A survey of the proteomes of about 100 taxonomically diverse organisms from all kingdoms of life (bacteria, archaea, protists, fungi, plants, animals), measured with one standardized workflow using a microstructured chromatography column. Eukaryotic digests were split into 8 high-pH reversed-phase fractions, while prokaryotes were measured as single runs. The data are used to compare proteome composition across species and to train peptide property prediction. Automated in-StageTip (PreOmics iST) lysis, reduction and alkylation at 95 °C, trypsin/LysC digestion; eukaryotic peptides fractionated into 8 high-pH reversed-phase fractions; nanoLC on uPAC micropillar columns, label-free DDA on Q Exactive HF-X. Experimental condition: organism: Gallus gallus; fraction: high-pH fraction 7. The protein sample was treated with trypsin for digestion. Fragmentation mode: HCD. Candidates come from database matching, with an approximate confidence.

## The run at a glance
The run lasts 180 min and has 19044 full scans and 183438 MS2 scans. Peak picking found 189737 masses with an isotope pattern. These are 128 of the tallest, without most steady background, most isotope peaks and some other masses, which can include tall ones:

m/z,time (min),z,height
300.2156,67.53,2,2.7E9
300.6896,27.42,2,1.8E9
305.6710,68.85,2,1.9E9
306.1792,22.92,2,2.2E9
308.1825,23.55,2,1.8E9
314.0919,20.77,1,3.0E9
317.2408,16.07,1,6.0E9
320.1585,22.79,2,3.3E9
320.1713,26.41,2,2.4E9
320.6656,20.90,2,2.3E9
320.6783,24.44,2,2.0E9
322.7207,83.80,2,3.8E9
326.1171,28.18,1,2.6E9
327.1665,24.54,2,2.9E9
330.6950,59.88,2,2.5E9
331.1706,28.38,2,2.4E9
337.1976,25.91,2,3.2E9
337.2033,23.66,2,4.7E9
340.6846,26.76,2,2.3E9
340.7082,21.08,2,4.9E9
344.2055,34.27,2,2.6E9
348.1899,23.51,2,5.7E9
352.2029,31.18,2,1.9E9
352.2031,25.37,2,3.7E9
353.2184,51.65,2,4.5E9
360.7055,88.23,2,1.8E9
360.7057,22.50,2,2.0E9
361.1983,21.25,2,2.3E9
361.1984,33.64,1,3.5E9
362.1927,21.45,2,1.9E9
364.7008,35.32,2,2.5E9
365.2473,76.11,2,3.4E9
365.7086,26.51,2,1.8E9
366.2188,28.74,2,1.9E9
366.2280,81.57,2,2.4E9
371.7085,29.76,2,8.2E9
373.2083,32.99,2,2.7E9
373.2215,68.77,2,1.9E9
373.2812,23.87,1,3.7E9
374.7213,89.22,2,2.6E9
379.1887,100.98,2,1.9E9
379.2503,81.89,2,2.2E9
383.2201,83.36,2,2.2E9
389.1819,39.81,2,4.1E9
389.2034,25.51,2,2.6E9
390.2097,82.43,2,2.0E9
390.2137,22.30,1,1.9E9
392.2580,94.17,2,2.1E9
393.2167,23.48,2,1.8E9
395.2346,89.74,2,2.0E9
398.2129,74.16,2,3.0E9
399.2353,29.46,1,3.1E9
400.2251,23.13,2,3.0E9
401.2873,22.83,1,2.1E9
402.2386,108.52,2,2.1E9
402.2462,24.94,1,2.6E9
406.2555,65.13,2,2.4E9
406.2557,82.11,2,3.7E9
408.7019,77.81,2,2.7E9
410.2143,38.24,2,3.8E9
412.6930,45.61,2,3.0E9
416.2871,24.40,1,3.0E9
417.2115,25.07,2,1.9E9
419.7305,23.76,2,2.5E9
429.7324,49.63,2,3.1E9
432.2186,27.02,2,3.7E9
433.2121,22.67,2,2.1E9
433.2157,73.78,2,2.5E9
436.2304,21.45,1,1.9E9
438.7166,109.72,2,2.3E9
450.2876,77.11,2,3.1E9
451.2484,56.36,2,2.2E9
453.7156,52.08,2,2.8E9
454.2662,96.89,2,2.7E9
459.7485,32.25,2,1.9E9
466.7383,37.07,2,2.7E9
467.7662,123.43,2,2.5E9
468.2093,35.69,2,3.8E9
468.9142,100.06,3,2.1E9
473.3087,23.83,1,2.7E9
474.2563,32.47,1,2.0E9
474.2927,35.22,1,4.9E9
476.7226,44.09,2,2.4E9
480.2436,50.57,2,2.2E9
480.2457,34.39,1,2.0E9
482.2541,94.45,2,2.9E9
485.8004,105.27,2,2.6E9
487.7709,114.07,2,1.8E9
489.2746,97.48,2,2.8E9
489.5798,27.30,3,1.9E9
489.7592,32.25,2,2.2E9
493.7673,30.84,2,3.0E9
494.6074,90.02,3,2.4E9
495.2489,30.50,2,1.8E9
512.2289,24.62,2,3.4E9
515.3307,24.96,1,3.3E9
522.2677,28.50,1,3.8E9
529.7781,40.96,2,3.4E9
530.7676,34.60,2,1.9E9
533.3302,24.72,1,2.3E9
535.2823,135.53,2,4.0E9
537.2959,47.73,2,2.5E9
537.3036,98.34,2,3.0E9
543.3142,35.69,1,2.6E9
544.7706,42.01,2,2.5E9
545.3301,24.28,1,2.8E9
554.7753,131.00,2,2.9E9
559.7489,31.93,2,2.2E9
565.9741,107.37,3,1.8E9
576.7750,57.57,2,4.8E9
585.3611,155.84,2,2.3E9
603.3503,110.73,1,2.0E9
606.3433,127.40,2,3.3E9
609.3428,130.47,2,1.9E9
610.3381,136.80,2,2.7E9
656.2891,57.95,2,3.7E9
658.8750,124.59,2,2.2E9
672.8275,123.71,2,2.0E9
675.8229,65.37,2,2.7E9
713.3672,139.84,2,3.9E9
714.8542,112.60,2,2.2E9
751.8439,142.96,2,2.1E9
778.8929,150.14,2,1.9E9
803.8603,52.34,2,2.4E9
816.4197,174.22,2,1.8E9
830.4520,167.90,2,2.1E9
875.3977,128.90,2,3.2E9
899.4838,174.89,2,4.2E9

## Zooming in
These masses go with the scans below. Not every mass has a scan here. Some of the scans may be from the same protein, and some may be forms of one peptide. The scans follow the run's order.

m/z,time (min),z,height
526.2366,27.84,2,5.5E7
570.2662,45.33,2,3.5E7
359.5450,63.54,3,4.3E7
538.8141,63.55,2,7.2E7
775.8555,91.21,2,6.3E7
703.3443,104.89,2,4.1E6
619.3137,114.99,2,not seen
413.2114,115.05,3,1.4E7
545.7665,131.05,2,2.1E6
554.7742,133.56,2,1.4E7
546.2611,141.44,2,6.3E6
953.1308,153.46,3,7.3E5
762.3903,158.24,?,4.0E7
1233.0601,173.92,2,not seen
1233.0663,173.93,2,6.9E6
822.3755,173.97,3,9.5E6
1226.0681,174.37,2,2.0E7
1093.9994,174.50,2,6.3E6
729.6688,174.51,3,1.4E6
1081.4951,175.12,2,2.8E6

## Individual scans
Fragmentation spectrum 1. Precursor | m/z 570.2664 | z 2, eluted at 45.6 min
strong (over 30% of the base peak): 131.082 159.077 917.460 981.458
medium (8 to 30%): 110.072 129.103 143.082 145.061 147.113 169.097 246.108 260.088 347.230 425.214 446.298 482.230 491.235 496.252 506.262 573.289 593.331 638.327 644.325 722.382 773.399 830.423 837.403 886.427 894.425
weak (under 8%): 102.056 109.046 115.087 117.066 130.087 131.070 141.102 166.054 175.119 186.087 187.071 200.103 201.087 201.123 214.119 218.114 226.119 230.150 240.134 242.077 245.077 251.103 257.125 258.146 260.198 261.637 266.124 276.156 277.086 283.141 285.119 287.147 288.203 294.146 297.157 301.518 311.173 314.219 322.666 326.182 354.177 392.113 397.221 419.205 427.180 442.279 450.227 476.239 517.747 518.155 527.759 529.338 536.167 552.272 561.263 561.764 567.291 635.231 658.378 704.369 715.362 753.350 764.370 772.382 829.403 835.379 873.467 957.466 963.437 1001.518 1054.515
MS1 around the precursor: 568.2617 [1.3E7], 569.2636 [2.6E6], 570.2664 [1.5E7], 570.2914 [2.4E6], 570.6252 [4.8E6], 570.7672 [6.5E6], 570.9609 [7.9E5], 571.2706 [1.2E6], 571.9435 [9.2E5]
Ions assigned:
y1 147.113
y2 260.198
y3 347.230
y4 446.298
y5 593.331
y6 722.382
y7 837.403
y7²⁺ 419.205
y8 894.425
y9 981.458
y9²⁺ 491.235
b2 159.077
b3 246.108
y1-H2O 129.103
y1-NH3 130.087
y5-CH4SO 529.338
y6-CH4SO 658.378
y6-H2O 704.369
y8-CH4SO 830.423
y9-CH4SO 917.460
y9-H2O²⁺ 482.230
y10-H2O²⁺ 517.747
b4-H2O 285.119
a2 131.082
a3 218.114
parent-H2O²⁺ 561.263
int(SG-CO) 117.066
int(SG) 145.061
int(SL) 201.123
int(SGD-H2O) 242.077
int(DE) 245.077
int(SGD) 260.088
int(EM(+15.99)) 277.086
int(DEM(+15.99)) 392.113
immonium E 102.056
parent-H2O²⁺ iso1 561.764
Rank 1: SASGDEM(+15.99)VSLK (99%)
From: Heat shock protein HSP 90-alpha (HSP90AA1, P11501) (or a close relative)

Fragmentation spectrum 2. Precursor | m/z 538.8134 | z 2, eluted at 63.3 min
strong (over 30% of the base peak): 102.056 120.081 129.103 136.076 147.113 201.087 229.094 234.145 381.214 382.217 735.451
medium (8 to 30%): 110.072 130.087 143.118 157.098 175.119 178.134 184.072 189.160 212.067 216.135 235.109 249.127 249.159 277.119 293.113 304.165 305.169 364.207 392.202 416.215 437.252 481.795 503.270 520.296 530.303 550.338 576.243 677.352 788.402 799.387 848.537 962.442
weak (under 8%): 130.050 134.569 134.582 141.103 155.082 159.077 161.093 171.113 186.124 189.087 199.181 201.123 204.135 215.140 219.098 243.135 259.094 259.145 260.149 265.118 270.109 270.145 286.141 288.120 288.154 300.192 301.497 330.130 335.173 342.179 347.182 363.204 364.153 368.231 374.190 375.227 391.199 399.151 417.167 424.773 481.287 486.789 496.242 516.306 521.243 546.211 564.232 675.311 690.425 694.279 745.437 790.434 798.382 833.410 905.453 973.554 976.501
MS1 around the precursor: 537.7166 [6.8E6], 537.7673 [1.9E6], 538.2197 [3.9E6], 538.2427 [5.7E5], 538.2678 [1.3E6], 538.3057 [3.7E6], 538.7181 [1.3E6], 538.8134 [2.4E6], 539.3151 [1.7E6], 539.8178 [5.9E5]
Ions assigned:
y1 175.119
y3 437.252
y4 550.338
y5 735.451
y5²⁺ 368.231
y6 848.537
y6²⁺ 424.773
y7²⁺ 481.795
b2 229.094
b3 342.179
b2-NH3 212.067
parent-NH3²⁺ 530.303
immonium Y 136.076
Rank 1: NNIK(+57.02)LYVR (90%)
From: Heat shock protein HSP 90-alpha (HSP90AA1, P11501) (or a close relative)

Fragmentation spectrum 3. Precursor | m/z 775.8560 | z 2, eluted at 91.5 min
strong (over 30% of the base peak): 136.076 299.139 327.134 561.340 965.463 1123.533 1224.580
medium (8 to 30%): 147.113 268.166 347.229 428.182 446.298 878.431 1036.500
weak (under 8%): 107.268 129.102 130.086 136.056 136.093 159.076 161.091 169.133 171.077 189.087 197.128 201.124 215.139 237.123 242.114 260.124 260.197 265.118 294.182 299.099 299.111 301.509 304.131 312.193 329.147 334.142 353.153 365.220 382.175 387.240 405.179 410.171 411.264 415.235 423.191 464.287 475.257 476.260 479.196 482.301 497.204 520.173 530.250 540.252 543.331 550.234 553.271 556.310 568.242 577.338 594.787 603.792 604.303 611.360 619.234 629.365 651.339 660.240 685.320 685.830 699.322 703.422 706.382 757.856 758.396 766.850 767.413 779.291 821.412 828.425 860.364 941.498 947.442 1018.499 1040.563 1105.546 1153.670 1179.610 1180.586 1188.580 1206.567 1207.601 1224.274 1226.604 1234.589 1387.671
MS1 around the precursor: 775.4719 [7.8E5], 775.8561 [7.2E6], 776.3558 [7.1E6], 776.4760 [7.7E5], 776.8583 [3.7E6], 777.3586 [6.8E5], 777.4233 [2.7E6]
Relative to scan 1, this peptide measures about 411.18 Da heavier. Shared peaks include that scan's y1, y2, y3 and y4.
Ions assigned:
y1 147.113
y2 260.197
y3 347.229
y4 446.298
y5 577.338
y6 706.382
y7 821.412
y8 878.431
y9 965.463
y10 1036.500
y11 1123.533
y12 1224.580
b2 327.134
b3 428.182
y1-H2O 129.102
y1-NH3 130.086
y12-H2O 1206.567
y12-H2O²⁺ 603.792
y13-H2O²⁺ 685.320
b3-H2O 410.171
b4-H2O 497.204
b5-H2O 568.242
a2 299.139
parent-H2O²⁺ 766.850
int(SA) 159.076
int(TS-CO) 161.091
int(TS-H2O) 171.077
int(TS) 189.087
int(SL) 201.124
int(YT-CO) 237.123
int(TSA-H2O) 242.114
int(TSA) 260.124
int(YT) 265.118
int(YTSA) 423.191
immonium Y 136.076
Rank 1: YYTSASGDEMVSLK (99%)
From: Heat shock protein HSP 90-alpha (HSP90AA1, P11501) (or a close relative)

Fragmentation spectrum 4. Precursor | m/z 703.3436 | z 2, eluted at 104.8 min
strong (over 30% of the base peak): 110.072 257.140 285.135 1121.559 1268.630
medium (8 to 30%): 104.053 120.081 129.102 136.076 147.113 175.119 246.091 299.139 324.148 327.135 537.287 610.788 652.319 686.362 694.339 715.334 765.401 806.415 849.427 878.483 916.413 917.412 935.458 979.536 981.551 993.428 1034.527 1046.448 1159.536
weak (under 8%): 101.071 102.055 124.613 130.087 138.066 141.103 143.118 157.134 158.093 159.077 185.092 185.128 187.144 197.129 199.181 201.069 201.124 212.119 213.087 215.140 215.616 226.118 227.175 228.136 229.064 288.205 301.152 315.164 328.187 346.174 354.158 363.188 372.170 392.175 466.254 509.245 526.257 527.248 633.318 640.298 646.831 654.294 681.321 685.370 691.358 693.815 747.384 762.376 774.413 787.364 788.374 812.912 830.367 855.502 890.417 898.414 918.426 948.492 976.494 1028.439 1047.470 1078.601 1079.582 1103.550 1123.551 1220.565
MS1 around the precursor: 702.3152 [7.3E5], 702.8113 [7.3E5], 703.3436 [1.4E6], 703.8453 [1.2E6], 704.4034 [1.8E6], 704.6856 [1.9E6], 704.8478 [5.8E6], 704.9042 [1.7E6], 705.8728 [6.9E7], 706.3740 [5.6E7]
Ions assigned:
y1 175.119
y6 806.415
y7 935.458
y8 1034.527
y9 1121.559
y10 1268.630
b2 285.135
b3 372.170
y1-NH3 158.093
y7-NH3 918.426
y9-H2O 1103.550
b3-H2O 354.158
a2 257.140
parent-H2O²⁺ 694.339
immonium Q 101.071
immonium E 102.055
immonium H 110.072
immonium F 120.081
Rank 1: HFSVEGQLE(+57.02)FR (70%)
From: Heat shock protein HSP 90-alpha (HSP90AA1, P11501) (or a close relative), if the peptide is right

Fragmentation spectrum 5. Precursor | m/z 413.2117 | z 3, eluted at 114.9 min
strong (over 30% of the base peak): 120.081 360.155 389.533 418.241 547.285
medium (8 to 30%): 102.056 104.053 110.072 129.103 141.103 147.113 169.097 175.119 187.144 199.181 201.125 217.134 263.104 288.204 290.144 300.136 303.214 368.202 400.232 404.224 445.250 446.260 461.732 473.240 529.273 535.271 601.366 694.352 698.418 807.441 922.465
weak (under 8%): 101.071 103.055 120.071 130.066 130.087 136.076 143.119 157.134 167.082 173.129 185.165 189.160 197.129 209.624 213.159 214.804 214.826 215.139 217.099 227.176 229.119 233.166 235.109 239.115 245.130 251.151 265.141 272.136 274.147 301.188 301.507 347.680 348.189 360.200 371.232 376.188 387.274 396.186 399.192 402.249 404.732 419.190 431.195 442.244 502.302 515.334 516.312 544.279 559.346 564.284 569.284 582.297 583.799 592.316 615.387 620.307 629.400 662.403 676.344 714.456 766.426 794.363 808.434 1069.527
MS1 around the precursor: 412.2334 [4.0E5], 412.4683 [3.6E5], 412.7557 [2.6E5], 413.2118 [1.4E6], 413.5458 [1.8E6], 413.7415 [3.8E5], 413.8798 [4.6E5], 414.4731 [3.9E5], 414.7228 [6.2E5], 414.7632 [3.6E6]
Ions assigned:
y1 147.113
y2 303.214
y3 418.241
y3²⁺ 209.624
y4 547.285
y4²⁺ 274.147
y5 694.352
y5²⁺ 347.680
y6 807.441
y6²⁺ 404.224
y7 922.465
y7²⁺ 461.732
y8 1069.527
y8²⁺ 535.271
y9²⁺ 583.799
y9³⁺ 389.533
b2 169.097
b4 431.195
b5 544.279
y1-H2O 129.103
y1-NH3 130.087
y3-H2O 400.232
y4-H2O 529.273
y4-H2O²⁺ 265.141
y5-H2O 676.344
a2 141.103
int(DL-CO) 201.125
int(PF-CO) 217.134
int(DL) 229.119
int(FD-CO) 235.109
int(PF) 245.130
int(FD) 263.104
int(N(+0.98)R) 272.136
int(PFD) 360.155
int(FDL) 376.188
int(PFDL) 473.240
int(PFDLF) 620.307
immonium E 102.056
immonium F 120.081
Rank 1: APFDLFEN(+0.98)RK (99%)
From: Heat shock protein HSP 90-alpha (HSP90AA1, P11501)

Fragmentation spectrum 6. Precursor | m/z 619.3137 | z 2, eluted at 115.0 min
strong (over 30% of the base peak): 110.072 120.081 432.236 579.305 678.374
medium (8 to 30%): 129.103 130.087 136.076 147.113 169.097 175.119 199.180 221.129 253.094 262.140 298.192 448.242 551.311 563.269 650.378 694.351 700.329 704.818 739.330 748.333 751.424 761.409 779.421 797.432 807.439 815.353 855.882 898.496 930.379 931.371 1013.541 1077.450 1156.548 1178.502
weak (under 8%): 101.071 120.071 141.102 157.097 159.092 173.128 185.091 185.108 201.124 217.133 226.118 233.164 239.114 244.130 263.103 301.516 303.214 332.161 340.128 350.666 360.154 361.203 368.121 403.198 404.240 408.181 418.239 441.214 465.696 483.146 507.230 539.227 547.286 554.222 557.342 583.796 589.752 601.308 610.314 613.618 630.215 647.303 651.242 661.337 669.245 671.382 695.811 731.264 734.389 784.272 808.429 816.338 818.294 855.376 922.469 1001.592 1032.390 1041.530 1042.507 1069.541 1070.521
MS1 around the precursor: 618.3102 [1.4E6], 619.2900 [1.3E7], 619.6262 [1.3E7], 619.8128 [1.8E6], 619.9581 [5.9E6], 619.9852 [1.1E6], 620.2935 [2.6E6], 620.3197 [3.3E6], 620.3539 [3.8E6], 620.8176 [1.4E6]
Same neutral mass as scan 5, at another charge and at about the same time. Recurring here: that scan's y2, y3, y4, y5, y6, y7, y8 and y9²⁺.
Ions assigned:
y1 147.113
y2 303.214
y3 418.239
y4 547.286
y5 694.351
y6 807.439
y7 922.469
y8 1069.541
y9²⁺ 583.796
b2 169.097
y1-H2O 129.103
y1-NH3 130.087
a2 141.102
parent-H2O²⁺ 610.314
int(PFD) 360.154
immonium F 120.081
Rank 1: APFDLFEN(+0.98)RK (99%)
From: Heat shock protein HSP 90-alpha (HSP90AA1, P11501)

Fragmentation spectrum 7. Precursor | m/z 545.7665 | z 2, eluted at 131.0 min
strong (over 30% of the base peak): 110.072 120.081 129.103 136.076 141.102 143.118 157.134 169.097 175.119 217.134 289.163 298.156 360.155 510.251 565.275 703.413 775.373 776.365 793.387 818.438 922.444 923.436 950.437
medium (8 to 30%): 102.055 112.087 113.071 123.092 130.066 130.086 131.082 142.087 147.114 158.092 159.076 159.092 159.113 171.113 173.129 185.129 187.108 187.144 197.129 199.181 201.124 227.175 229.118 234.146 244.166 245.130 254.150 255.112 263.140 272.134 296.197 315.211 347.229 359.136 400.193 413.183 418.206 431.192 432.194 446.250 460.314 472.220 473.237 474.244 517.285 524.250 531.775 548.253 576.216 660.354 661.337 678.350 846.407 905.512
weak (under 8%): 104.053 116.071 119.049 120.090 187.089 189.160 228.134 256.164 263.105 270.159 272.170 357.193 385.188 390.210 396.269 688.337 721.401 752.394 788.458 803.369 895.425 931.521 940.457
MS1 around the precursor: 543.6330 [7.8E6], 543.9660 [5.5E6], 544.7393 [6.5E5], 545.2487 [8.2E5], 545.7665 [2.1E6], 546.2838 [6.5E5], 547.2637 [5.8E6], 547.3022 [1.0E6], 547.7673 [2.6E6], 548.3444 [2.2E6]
Compared with scan 6, the neutral mass is about 147.09 Da lighter. Recurring here: that scan's b2. Shifted by that mass, divided by the ion's charge: scan 6's y7 to 775.373 (y6 here), y8 to 922.444 (y7 here), y9²⁺ to 510.251 (y8²⁺ here).
Ions assigned:
y1 175.119
y2 289.163
y3 418.206
y4 565.275
y6 775.373
y7 922.444
y8²⁺ 510.251
b2 169.097
b4 413.183
y1-NH3 158.092
y2-NH3 272.134
y3-H2O 400.193
y4-NH3 548.253
y5-H2O 660.354
y5-NH3 661.337
b3-H2O 298.156
a2 141.102
a4 385.188
immonium E 102.055
immonium R-NH3 112.087
immonium F 120.081
Rank 1: APFD(-18.01)LFENR (80%)
From: Heat shock protein HSP 90-alpha (HSP90AA1, P11501), if the peptide is right

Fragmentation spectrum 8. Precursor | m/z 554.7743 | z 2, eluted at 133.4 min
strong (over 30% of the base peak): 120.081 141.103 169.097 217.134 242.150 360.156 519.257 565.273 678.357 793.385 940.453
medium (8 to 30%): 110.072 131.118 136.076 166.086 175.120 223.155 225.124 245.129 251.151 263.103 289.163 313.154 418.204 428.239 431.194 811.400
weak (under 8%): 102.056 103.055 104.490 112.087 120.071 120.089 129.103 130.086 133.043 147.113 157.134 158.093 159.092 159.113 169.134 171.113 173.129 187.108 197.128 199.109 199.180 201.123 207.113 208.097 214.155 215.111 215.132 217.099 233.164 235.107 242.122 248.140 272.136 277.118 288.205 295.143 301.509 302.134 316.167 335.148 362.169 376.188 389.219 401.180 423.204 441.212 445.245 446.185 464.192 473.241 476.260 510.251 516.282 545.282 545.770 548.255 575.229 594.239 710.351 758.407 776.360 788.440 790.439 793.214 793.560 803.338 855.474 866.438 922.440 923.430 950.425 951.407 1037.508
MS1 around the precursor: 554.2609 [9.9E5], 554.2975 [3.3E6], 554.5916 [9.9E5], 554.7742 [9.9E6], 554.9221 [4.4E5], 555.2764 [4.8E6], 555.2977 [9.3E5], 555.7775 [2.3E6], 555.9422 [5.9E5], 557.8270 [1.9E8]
Compared with scan 6, the neutral mass is about 129.08 Da lighter. The peaks in common include that scan's b2. Moved by the same mass: scan 6's y3 to 289.163 (y2 here), y4 to 418.204 (y3 here), y5 to 565.273 (y4 here), y6 to 678.357 (y5 here), y7 to 793.385 (y6 here).
Ions assigned:
y1 175.120
y2 289.163
y3 418.204
y4 565.273
y5 678.357
y6 793.385
y7 940.453
y8 1037.508
y8²⁺ 519.257
b2 169.097
b3 316.167
b4 431.194
y1-NH3 158.093
y2-NH3 272.136
y3-NH3 401.180
y6-NH3 776.360
y7-H2O 922.440
y7-NH3 923.430
y8-H2O²⁺ 510.251
a2 141.103
parent-H2O²⁺ 545.770
int(PF-CO) 217.134
int(FD-CO) 235.107
int(PF) 245.129
int(FD) 263.103
int(FE) 277.118
int(PFD) 360.156
int(FDL) 376.188
int(PFDL) 473.241
immonium E 102.056
immonium R-NH3 112.087
immonium F 120.081
Rank 1: APFDLFENR (99%)
From: Heat shock protein HSP 90-alpha (HSP90AA1, P11501)

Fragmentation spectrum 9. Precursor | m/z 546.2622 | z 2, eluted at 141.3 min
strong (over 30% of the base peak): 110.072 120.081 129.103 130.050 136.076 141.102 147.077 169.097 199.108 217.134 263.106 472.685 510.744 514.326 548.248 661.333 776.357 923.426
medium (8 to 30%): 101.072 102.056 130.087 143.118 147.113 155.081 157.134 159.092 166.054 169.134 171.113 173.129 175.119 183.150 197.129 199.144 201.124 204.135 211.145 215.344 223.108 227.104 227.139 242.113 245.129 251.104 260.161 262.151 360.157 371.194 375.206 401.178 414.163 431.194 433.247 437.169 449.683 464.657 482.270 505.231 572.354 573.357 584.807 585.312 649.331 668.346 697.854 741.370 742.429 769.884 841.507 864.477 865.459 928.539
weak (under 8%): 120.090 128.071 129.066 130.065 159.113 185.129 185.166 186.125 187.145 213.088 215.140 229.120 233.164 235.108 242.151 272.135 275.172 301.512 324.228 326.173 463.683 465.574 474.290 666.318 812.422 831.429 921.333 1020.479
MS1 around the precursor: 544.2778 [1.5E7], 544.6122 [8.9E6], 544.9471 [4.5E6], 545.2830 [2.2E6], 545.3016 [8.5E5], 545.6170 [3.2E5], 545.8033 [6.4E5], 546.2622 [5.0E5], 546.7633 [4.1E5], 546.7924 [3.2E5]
Relative to scan 8, the neutral mass is about 17.02 Da lighter. Recurring here: scan 8's b2, b4 and y1. Moved by the same mass: that scan's y2 to 272.135, y3 to 401.178, y4 to 548.248, y5 to 661.333, y6 to 776.357.
Ions assigned:
y1 175.119
y2 272.135
y3 401.178
y4 548.248
y5 661.333
y6 776.357
y7 923.426
y8 1020.479
y8²⁺ 510.744
b2 169.097
b4 431.194
a2 141.102
int(PFD) 360.157
int(DLFE) 505.231
immonium E 102.056
immonium F 120.081
Rank 1: APFDLFEN(-17.03)R (75%)
From: Heat shock protein HSP 90-alpha (HSP90AA1, P11501), if the peptide is right

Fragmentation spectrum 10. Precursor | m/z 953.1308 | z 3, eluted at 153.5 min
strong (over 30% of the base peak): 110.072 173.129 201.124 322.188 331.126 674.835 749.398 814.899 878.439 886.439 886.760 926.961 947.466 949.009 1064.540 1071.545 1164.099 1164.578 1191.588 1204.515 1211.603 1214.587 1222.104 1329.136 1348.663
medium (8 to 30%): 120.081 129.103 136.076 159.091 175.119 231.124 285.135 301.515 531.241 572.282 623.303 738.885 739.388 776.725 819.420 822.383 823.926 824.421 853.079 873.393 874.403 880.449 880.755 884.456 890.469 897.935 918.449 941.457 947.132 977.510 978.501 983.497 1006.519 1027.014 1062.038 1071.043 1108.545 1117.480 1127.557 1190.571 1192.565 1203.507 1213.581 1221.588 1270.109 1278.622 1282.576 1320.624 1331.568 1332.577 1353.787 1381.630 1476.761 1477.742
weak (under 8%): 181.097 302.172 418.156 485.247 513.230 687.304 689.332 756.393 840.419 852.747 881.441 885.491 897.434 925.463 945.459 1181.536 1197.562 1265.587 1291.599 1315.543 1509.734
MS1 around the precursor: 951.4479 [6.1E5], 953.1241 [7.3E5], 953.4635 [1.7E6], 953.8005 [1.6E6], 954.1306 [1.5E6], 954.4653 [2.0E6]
Ions assigned:
y1 175.119
y2 322.188
y6 749.398
y7 878.439
y8 977.510
y9 1064.540
y10 1211.603
y11 1348.663
y11²⁺ 674.835
y12 1476.761
y12²⁺ 738.885
y14²⁺ 823.926
y16²⁺ 949.009
y17²⁺ 1006.519
y18²⁺ 1071.043
y20²⁺ 1221.588
y21²⁺ 1278.622
y21³⁺ 852.747
y22²⁺ 1329.136
b2 201.124
b3 302.172
b5 531.241
b11 1282.576
b12 1381.630
b13 1509.734
b15²⁺ 897.434
y18-H2O²⁺ 1062.038
y21-NH3²⁺ 1270.109
y22-NH3²⁺ 1320.624
b5-H2O 513.230
b14-H2O²⁺ 814.899
a2 173.129
parent-H2O³⁺ 947.132
parent-NH3³⁺ 947.466
int(HF) 285.135
int(TND) 331.126
immonium H 110.072
immonium F 120.081
immonium W 159.091
y12²⁺ iso1 739.388
y14²⁺ iso1 824.421
y21³⁺ iso1 853.079
y18²⁺ iso1 1071.545
Rank 1: SLTNDWEDHLAVKHFSVEGQLEFR (99%)
From: Heat shock protein HSP 90-alpha (HSP90AA1, P11501) (or a close relative)

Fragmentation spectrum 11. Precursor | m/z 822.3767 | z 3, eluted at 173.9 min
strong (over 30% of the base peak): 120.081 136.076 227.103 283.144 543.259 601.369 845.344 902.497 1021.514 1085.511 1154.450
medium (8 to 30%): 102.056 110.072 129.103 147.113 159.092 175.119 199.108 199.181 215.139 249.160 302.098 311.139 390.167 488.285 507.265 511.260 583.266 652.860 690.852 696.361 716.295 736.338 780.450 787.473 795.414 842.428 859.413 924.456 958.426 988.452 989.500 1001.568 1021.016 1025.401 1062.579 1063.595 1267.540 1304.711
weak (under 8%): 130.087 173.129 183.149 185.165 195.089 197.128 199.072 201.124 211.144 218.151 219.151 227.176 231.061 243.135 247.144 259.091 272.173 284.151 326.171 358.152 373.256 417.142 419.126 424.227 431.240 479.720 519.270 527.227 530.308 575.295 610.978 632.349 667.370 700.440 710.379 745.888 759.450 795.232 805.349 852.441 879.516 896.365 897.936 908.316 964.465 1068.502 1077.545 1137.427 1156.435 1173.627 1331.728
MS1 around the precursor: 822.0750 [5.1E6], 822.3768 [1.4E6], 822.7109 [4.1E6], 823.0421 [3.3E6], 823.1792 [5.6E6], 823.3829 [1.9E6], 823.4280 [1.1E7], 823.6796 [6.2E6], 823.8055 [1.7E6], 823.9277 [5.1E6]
Ions assigned:
y1 175.119
y4 583.266
y6 859.413
y7 988.452
y8 1085.511
y8²⁺ 543.259
b2 247.144
b4 507.265
b6 736.338
b7 896.365
b8 1025.401
b9 1154.450
b10 1267.540
y4-CH4SO 519.270
y5-CH4SO 632.349
y6-CH4SO 795.414
y7-CH4SO 924.456
y8-CH4SO 1021.514
y8-CH4SO²⁺ 511.260
b9-NH3 1137.427
a2 219.151
int(PEY) 390.167
int(C(+57.02)EE) 419.126
immonium E 102.056
immonium F 120.081
immonium Y 136.076
Rank 1: VFIM(+15.99)DNC(+57.02)EELIPEYLNFM(+15.99)R (99%)
From: Heat shock protein HSP 90-alpha (HSP90AA1, P11501)

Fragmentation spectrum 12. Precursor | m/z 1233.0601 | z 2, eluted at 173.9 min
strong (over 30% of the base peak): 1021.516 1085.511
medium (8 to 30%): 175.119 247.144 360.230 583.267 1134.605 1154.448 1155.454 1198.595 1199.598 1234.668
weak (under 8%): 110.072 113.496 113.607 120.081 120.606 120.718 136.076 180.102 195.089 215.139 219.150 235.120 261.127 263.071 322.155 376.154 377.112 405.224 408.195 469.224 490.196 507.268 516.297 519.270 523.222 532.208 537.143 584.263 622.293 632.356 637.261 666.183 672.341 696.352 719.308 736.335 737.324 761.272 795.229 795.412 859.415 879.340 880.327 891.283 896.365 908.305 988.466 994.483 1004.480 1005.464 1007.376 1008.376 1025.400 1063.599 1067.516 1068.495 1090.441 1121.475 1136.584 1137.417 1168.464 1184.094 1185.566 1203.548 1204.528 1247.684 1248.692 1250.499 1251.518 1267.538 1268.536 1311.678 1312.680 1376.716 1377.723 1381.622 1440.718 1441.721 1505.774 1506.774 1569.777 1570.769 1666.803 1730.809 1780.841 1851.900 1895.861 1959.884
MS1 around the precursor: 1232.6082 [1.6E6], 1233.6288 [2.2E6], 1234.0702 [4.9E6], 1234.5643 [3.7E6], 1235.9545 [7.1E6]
The same neutral mass as scan 11, at another charge and at about the same time. Recurring here: that scan's b8, b9, b10, y1, y4, y6, y7 and y8.
Ions assigned:
y1 175.119
y2 322.155
y3 469.224
y4 583.267
y5 696.352
y6 859.415
y7 988.466
y8 1085.511
y9 1198.595
y10 1311.678
y11 1440.718
y12 1569.777
b2 247.144
b3 360.230
b4 507.268
b5 622.293
b6 736.335
b7 896.365
b8 1025.400
b9 1154.448
b10 1267.538
y3-CH4SO 405.224
y4-CH4SO 519.270
y5-CH4SO 632.356
y6-CH4SO 795.412
y8-CH4SO 1021.516
y8-NH3 1068.495
y10-CH4SO 1247.684
y11-CH4SO 1376.716
y12-CH4SO 1505.774
b6-CH4SO 672.341
b6-NH3 719.308
b7-NH3 879.340
b8-NH3 1008.376
b9-NH3 1137.417
b10-NH3 1250.499
a2 219.150
int(IM(+15.99)) 261.127
int(M(+15.99)D) 263.071
int(IM(+15.99)D) 376.154
int(M(+15.99)DN) 377.112
int(FIM(+15.99)) 408.195
int(IM(+15.99)DN) 490.196
int(FIM(+15.99)D) 523.222
int(C(+57.02)EEL) 532.208
int(M(+15.99)DNC(+57.02)) 537.143
immonium F 120.081
immonium Y 136.076
b9 iso1 1155.454
y9 iso1 1199.598
y10-CH4SO iso1 1248.692
b10 iso1 1268.536
y10 iso1 1312.680
y11-CH4SO iso1 1377.723
y11 iso1 1441.721
y12-CH4SO iso1 1506.774
y12 iso1 1570.769
Rank 1: VFIM(+15.99)DNC(+57.02)EELIPEYLNFM(+15.99)R (99%)
From: Heat shock protein HSP 90-alpha (HSP90AA1, P11501)

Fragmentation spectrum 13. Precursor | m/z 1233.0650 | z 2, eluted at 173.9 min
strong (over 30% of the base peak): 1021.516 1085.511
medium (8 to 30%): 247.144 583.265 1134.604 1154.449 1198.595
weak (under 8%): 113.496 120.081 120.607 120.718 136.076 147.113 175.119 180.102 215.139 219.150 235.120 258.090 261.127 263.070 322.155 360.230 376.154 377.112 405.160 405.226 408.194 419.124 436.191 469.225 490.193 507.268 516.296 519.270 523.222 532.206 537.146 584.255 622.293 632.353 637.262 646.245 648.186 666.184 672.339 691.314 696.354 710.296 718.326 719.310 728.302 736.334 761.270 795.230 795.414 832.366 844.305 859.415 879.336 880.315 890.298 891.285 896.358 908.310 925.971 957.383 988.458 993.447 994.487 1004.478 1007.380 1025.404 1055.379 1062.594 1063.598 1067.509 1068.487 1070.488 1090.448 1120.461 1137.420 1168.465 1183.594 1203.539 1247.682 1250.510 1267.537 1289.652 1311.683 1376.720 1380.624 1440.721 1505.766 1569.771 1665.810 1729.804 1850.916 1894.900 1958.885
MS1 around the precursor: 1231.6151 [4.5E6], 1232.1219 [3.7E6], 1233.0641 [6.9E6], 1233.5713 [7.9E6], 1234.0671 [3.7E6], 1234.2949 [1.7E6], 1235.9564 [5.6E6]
Same neutral mass as scan 11, in a different charge state and at about the same time. Recurring here: scan 11's b8, b9, b10, y1, y4, y6, y7 and y8.
Ions assigned:
y1 175.119
y2 322.155
y3 469.225
y4 583.265
y5 696.354
y6 859.415
y7 988.458
y8 1085.511
y9 1198.595
y10 1311.683
y11 1440.721
y12 1569.771
y13 1729.804
y15 1958.885
b2 247.144
b3 360.230
b4 507.268
b5 622.293
b6 736.334
b7 896.358
b8 1025.404
b9 1154.449
b10 1267.537
b11 1380.624
y3-CH4SO 405.226
y4-CH4SO 519.270
y5-CH4SO 632.353
y6-CH4SO 795.414
y8-CH4SO 1021.516
y8-H2O 1067.509
y8-NH3 1068.487
y9-CH4SO 1134.604
y10-CH4SO 1247.682
y11-CH4SO 1376.720
y12-CH4SO 1505.766
b6-CH4SO 672.339
b6-H2O 718.326
b6-NH3 719.310
b7-CH4SO 832.366
b7-NH3 879.336
b9-CH4SO 1090.448
b9-NH3 1137.420
b10-CH4SO 1203.539
b10-NH3 1250.510
a2 219.150
int(IM(+15.99)) 261.127
int(M(+15.99)D) 263.070
int(IM(+15.99)D) 376.154
int(M(+15.99)DN) 377.112
int(FIM(+15.99)) 408.194
int(C(+57.02)EE) 419.124
int(FIM(+15.99)D) 523.222
int(C(+57.02)EEL) 532.206
int(M(+15.99)DNC(+57.02)) 537.146
immonium F 120.081
immonium Y 136.076
Rank 1: VFIM(+15.99)DNC(+57.02)EELIPEYLNFM(+15.99)R (99%)
From: Heat shock protein HSP 90-alpha (HSP90AA1, P11501)

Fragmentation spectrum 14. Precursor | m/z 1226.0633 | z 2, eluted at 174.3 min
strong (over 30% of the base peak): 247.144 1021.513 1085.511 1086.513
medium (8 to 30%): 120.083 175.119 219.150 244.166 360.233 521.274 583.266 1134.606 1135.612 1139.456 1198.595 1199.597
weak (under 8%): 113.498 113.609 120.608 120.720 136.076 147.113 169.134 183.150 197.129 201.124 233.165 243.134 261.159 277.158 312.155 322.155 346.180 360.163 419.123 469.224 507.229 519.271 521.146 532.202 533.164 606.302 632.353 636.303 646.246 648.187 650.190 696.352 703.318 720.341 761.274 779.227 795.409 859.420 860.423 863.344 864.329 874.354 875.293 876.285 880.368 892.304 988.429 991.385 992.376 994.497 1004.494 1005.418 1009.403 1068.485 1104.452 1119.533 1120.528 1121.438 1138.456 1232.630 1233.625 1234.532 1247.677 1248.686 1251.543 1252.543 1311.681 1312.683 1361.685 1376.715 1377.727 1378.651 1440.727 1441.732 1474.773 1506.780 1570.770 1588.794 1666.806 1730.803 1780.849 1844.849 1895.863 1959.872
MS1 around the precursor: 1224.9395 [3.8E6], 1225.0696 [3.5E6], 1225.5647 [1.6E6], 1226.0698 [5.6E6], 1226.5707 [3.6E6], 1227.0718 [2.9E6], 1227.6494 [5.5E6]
Ions assigned:
y1 175.119
y2 322.155
y3 469.224
y4 583.266
y5 696.352
y6 859.420
y8 1085.511
y9 1198.595
y10 1311.681
y11 1440.727
b2 247.144
b3 360.233
b5 606.302
b6 720.341
b7 880.368
b9 1138.456
b10 1251.543
y4-CH4SO 519.271
y5-CH4SO 632.353
y8-CH4SO 1021.513
y8-NH3 1068.485
y10-CH4SO 1247.677
b6-NH3 703.318
b7-NH3 863.344
b9-NH3 1121.438
a2 219.150
int(IMD) 360.163
int(C(+57.02)EE) 419.123
int(FIMD) 507.229
int(MDNC(+57.02)) 521.146
int(NC(+57.02)EE) 533.164
immonium F 120.083
immonium Y 136.076
y6 iso1 860.423
y8 iso1 1086.513
b9 iso1 1139.456
y9 iso1 1199.597
y10-CH4SO iso1 1248.686
b10 iso1 1252.543
y10 iso1 1312.683
y11 iso1 1441.732
Rank 1: VFIMDNC(+57.02)EELIPEYLNFM(+15.99)R with an M+2 precursor (98%)
From: Heat shock protein HSP 90-alpha (HSP90AA1, P11501)

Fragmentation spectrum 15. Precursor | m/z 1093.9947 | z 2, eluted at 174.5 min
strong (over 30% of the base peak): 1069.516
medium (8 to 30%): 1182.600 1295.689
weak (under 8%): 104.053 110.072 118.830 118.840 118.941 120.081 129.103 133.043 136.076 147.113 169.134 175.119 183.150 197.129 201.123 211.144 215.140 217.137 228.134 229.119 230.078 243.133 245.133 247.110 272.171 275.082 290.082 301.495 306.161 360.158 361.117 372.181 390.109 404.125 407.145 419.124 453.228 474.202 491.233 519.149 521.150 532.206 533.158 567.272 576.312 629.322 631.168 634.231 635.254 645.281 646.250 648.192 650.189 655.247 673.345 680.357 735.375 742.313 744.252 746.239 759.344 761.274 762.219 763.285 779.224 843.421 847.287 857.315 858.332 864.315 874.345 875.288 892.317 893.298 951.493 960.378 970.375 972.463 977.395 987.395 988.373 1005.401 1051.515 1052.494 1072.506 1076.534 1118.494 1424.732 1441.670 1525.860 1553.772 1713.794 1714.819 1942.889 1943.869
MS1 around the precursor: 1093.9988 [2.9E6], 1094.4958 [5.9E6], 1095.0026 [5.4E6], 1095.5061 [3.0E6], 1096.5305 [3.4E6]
Ions assigned:
y1 175.119
y2 306.161
y3 453.228
y4 567.272
y5 680.357
y6 843.421
y7 972.463
y8 1069.516
y9 1182.600
y10 1295.689
y11 1424.732
y12 1553.772
y13 1713.794
y15 1942.889
b2 245.133
b3 360.158
b4 474.202
b5 634.231
b6 763.285
b7 892.317
b8 1005.401
b9 1118.494
y8-H2O 1051.515
y8-NH3 1052.494
b6-NH3 746.239
b7-NH3 875.288
b8-H2O 987.395
b8-NH3 988.373
a2 217.137
int(IP-CO) 183.150
int(IP) 211.144
int(EL-CO) 215.140
int(LN) 228.134
int(DN) 230.078
int(EL) 243.133
int(NC(+57.02)) 275.082
int(C(+57.02)E) 290.082
int(MDN) 361.117
int(EEL) 372.181
int(DNC(+57.02)) 390.109
int(NC(+57.02)E) 404.125
int(C(+57.02)EE) 419.124
int(DNC(+57.02)E) 519.149
int(MDNC(+57.02)) 521.150
int(C(+57.02)EEL) 532.206
immonium M 104.053
immonium F 120.081
immonium C(cam) 133.043
immonium Y 136.076
Rank 1: IMDNC(+57.02)EELIPEYLNFMR (99%)
From: Heat shock protein HSP 90-alpha (HSP90AA1, P11501)

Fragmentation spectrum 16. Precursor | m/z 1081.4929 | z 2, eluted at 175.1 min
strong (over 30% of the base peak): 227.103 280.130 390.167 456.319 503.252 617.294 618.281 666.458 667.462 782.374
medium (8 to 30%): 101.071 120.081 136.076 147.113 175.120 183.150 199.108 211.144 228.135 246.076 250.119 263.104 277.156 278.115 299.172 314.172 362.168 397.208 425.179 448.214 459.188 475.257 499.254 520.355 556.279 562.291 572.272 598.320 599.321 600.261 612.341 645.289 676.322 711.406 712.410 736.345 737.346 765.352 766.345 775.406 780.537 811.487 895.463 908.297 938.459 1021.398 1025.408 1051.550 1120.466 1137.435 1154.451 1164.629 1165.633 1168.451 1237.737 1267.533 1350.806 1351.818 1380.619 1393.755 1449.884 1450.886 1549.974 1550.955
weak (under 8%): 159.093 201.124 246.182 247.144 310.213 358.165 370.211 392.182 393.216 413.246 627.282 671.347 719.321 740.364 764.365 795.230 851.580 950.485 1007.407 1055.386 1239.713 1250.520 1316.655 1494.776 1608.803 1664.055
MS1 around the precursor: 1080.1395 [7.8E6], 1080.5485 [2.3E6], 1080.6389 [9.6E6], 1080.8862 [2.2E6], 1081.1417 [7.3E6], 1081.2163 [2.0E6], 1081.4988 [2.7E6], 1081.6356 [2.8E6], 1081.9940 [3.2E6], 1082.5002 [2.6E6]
Relative to scan 12, this peptide measures about 303.13 Da lighter. Recurring here: scan 12's b2, b8, b9 and b10. Shifted by that mass: scan 12's y4 to 280.130 (y2 here), y5 to 393.216 (y3 here), y6 to 556.279 (y4 here), y8 to 782.374 (y6 here), y9 to 895.463 (y7 here).
Ions assigned:
y2 280.130
y3 393.216
y4 556.279
y6 782.374
y7 895.463
b2 247.144
b8 1025.408
b9 1154.451
b10 1267.533
b11 1380.619
y2-NH3 263.104
y6-H2O 764.365
y6-NH3 765.352
b8-H2O 1007.407
b9-NH3 1137.435
b10-NH3 1250.520
int(PEY) 390.167
int(IPEY) 503.252
int(PEYLN) 617.294
immonium F 120.081
immonium Y 136.076
Rank 1: VFIM(+15.99)DNC(+57.02)EELIPEYLNF (99%)
From: Heat shock protein HSP 90-alpha (HSP90AA1, P11501) (or a close relative)

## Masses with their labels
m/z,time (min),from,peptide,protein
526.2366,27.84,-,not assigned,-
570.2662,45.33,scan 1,SASGDEM(+15.99)VSLK,HSP90AA1 (or a close relative)
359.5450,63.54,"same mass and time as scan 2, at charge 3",NNIK(+57.02)LYVR,HSP90AA1 (or a close relative)
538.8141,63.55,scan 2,NNIK(+57.02)LYVR,HSP90AA1 (or a close relative)
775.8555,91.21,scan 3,YYTSASGDEMVSLK,HSP90AA1 (or a close relative)
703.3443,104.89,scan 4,HFSVEGQLE(+57.02)FR (uncertain),"HSP90AA1 (or a close relative), if the peptide is right"
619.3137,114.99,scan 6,APFDLFEN(+0.98)RK,HSP90AA1
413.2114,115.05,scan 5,APFDLFEN(+0.98)RK,HSP90AA1
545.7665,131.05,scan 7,APFD(-18.01)LFENR (uncertain),"HSP90AA1, if the peptide is right"
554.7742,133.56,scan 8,APFDLFENR,HSP90AA1
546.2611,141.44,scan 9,APFDLFEN(-17.03)R (uncertain),"HSP90AA1, if the peptide is right"
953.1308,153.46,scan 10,SLTNDWEDHLAVKHFSVEGQLEFR,HSP90AA1 (or a close relative)
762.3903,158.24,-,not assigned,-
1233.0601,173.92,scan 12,VFIM(+15.99)DNC(+57.02)EELIPEYLNFM(+15.99)R,HSP90AA1
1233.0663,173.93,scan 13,VFIM(+15.99)DNC(+57.02)EELIPEYLNFM(+15.99)R,HSP90AA1
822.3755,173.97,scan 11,VFIM(+15.99)DNC(+57.02)EELIPEYLNFM(+15.99)R,HSP90AA1
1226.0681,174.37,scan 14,VFIMDNC(+57.02)EELIPEYLNFM(+15.99)R with an M+2 precursor,HSP90AA1
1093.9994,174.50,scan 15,IMDNC(+57.02)EELIPEYLNFMR,HSP90AA1
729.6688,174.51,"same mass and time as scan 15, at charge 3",IMDNC(+57.02)EELIPEYLNFMR,HSP90AA1
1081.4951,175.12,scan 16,VFIM(+15.99)DNC(+57.02)EELIPEYLNF,HSP90AA1 (or a close relative)

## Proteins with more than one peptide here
- Scans 1, 2, 3, 5, 6, 8, 10, 11, 12, 13, 14, 15 and 16: 9 peptides of Heat shock protein HSP 90-alpha (HSP90AA1, P11501). These scans cover residues 311-334, 343-352, 355-362, 364-382 and 461-474 of its 728 residues. 5 of the peptides could also come from a close relative. Scans 4, 7 and 9 may belong here too.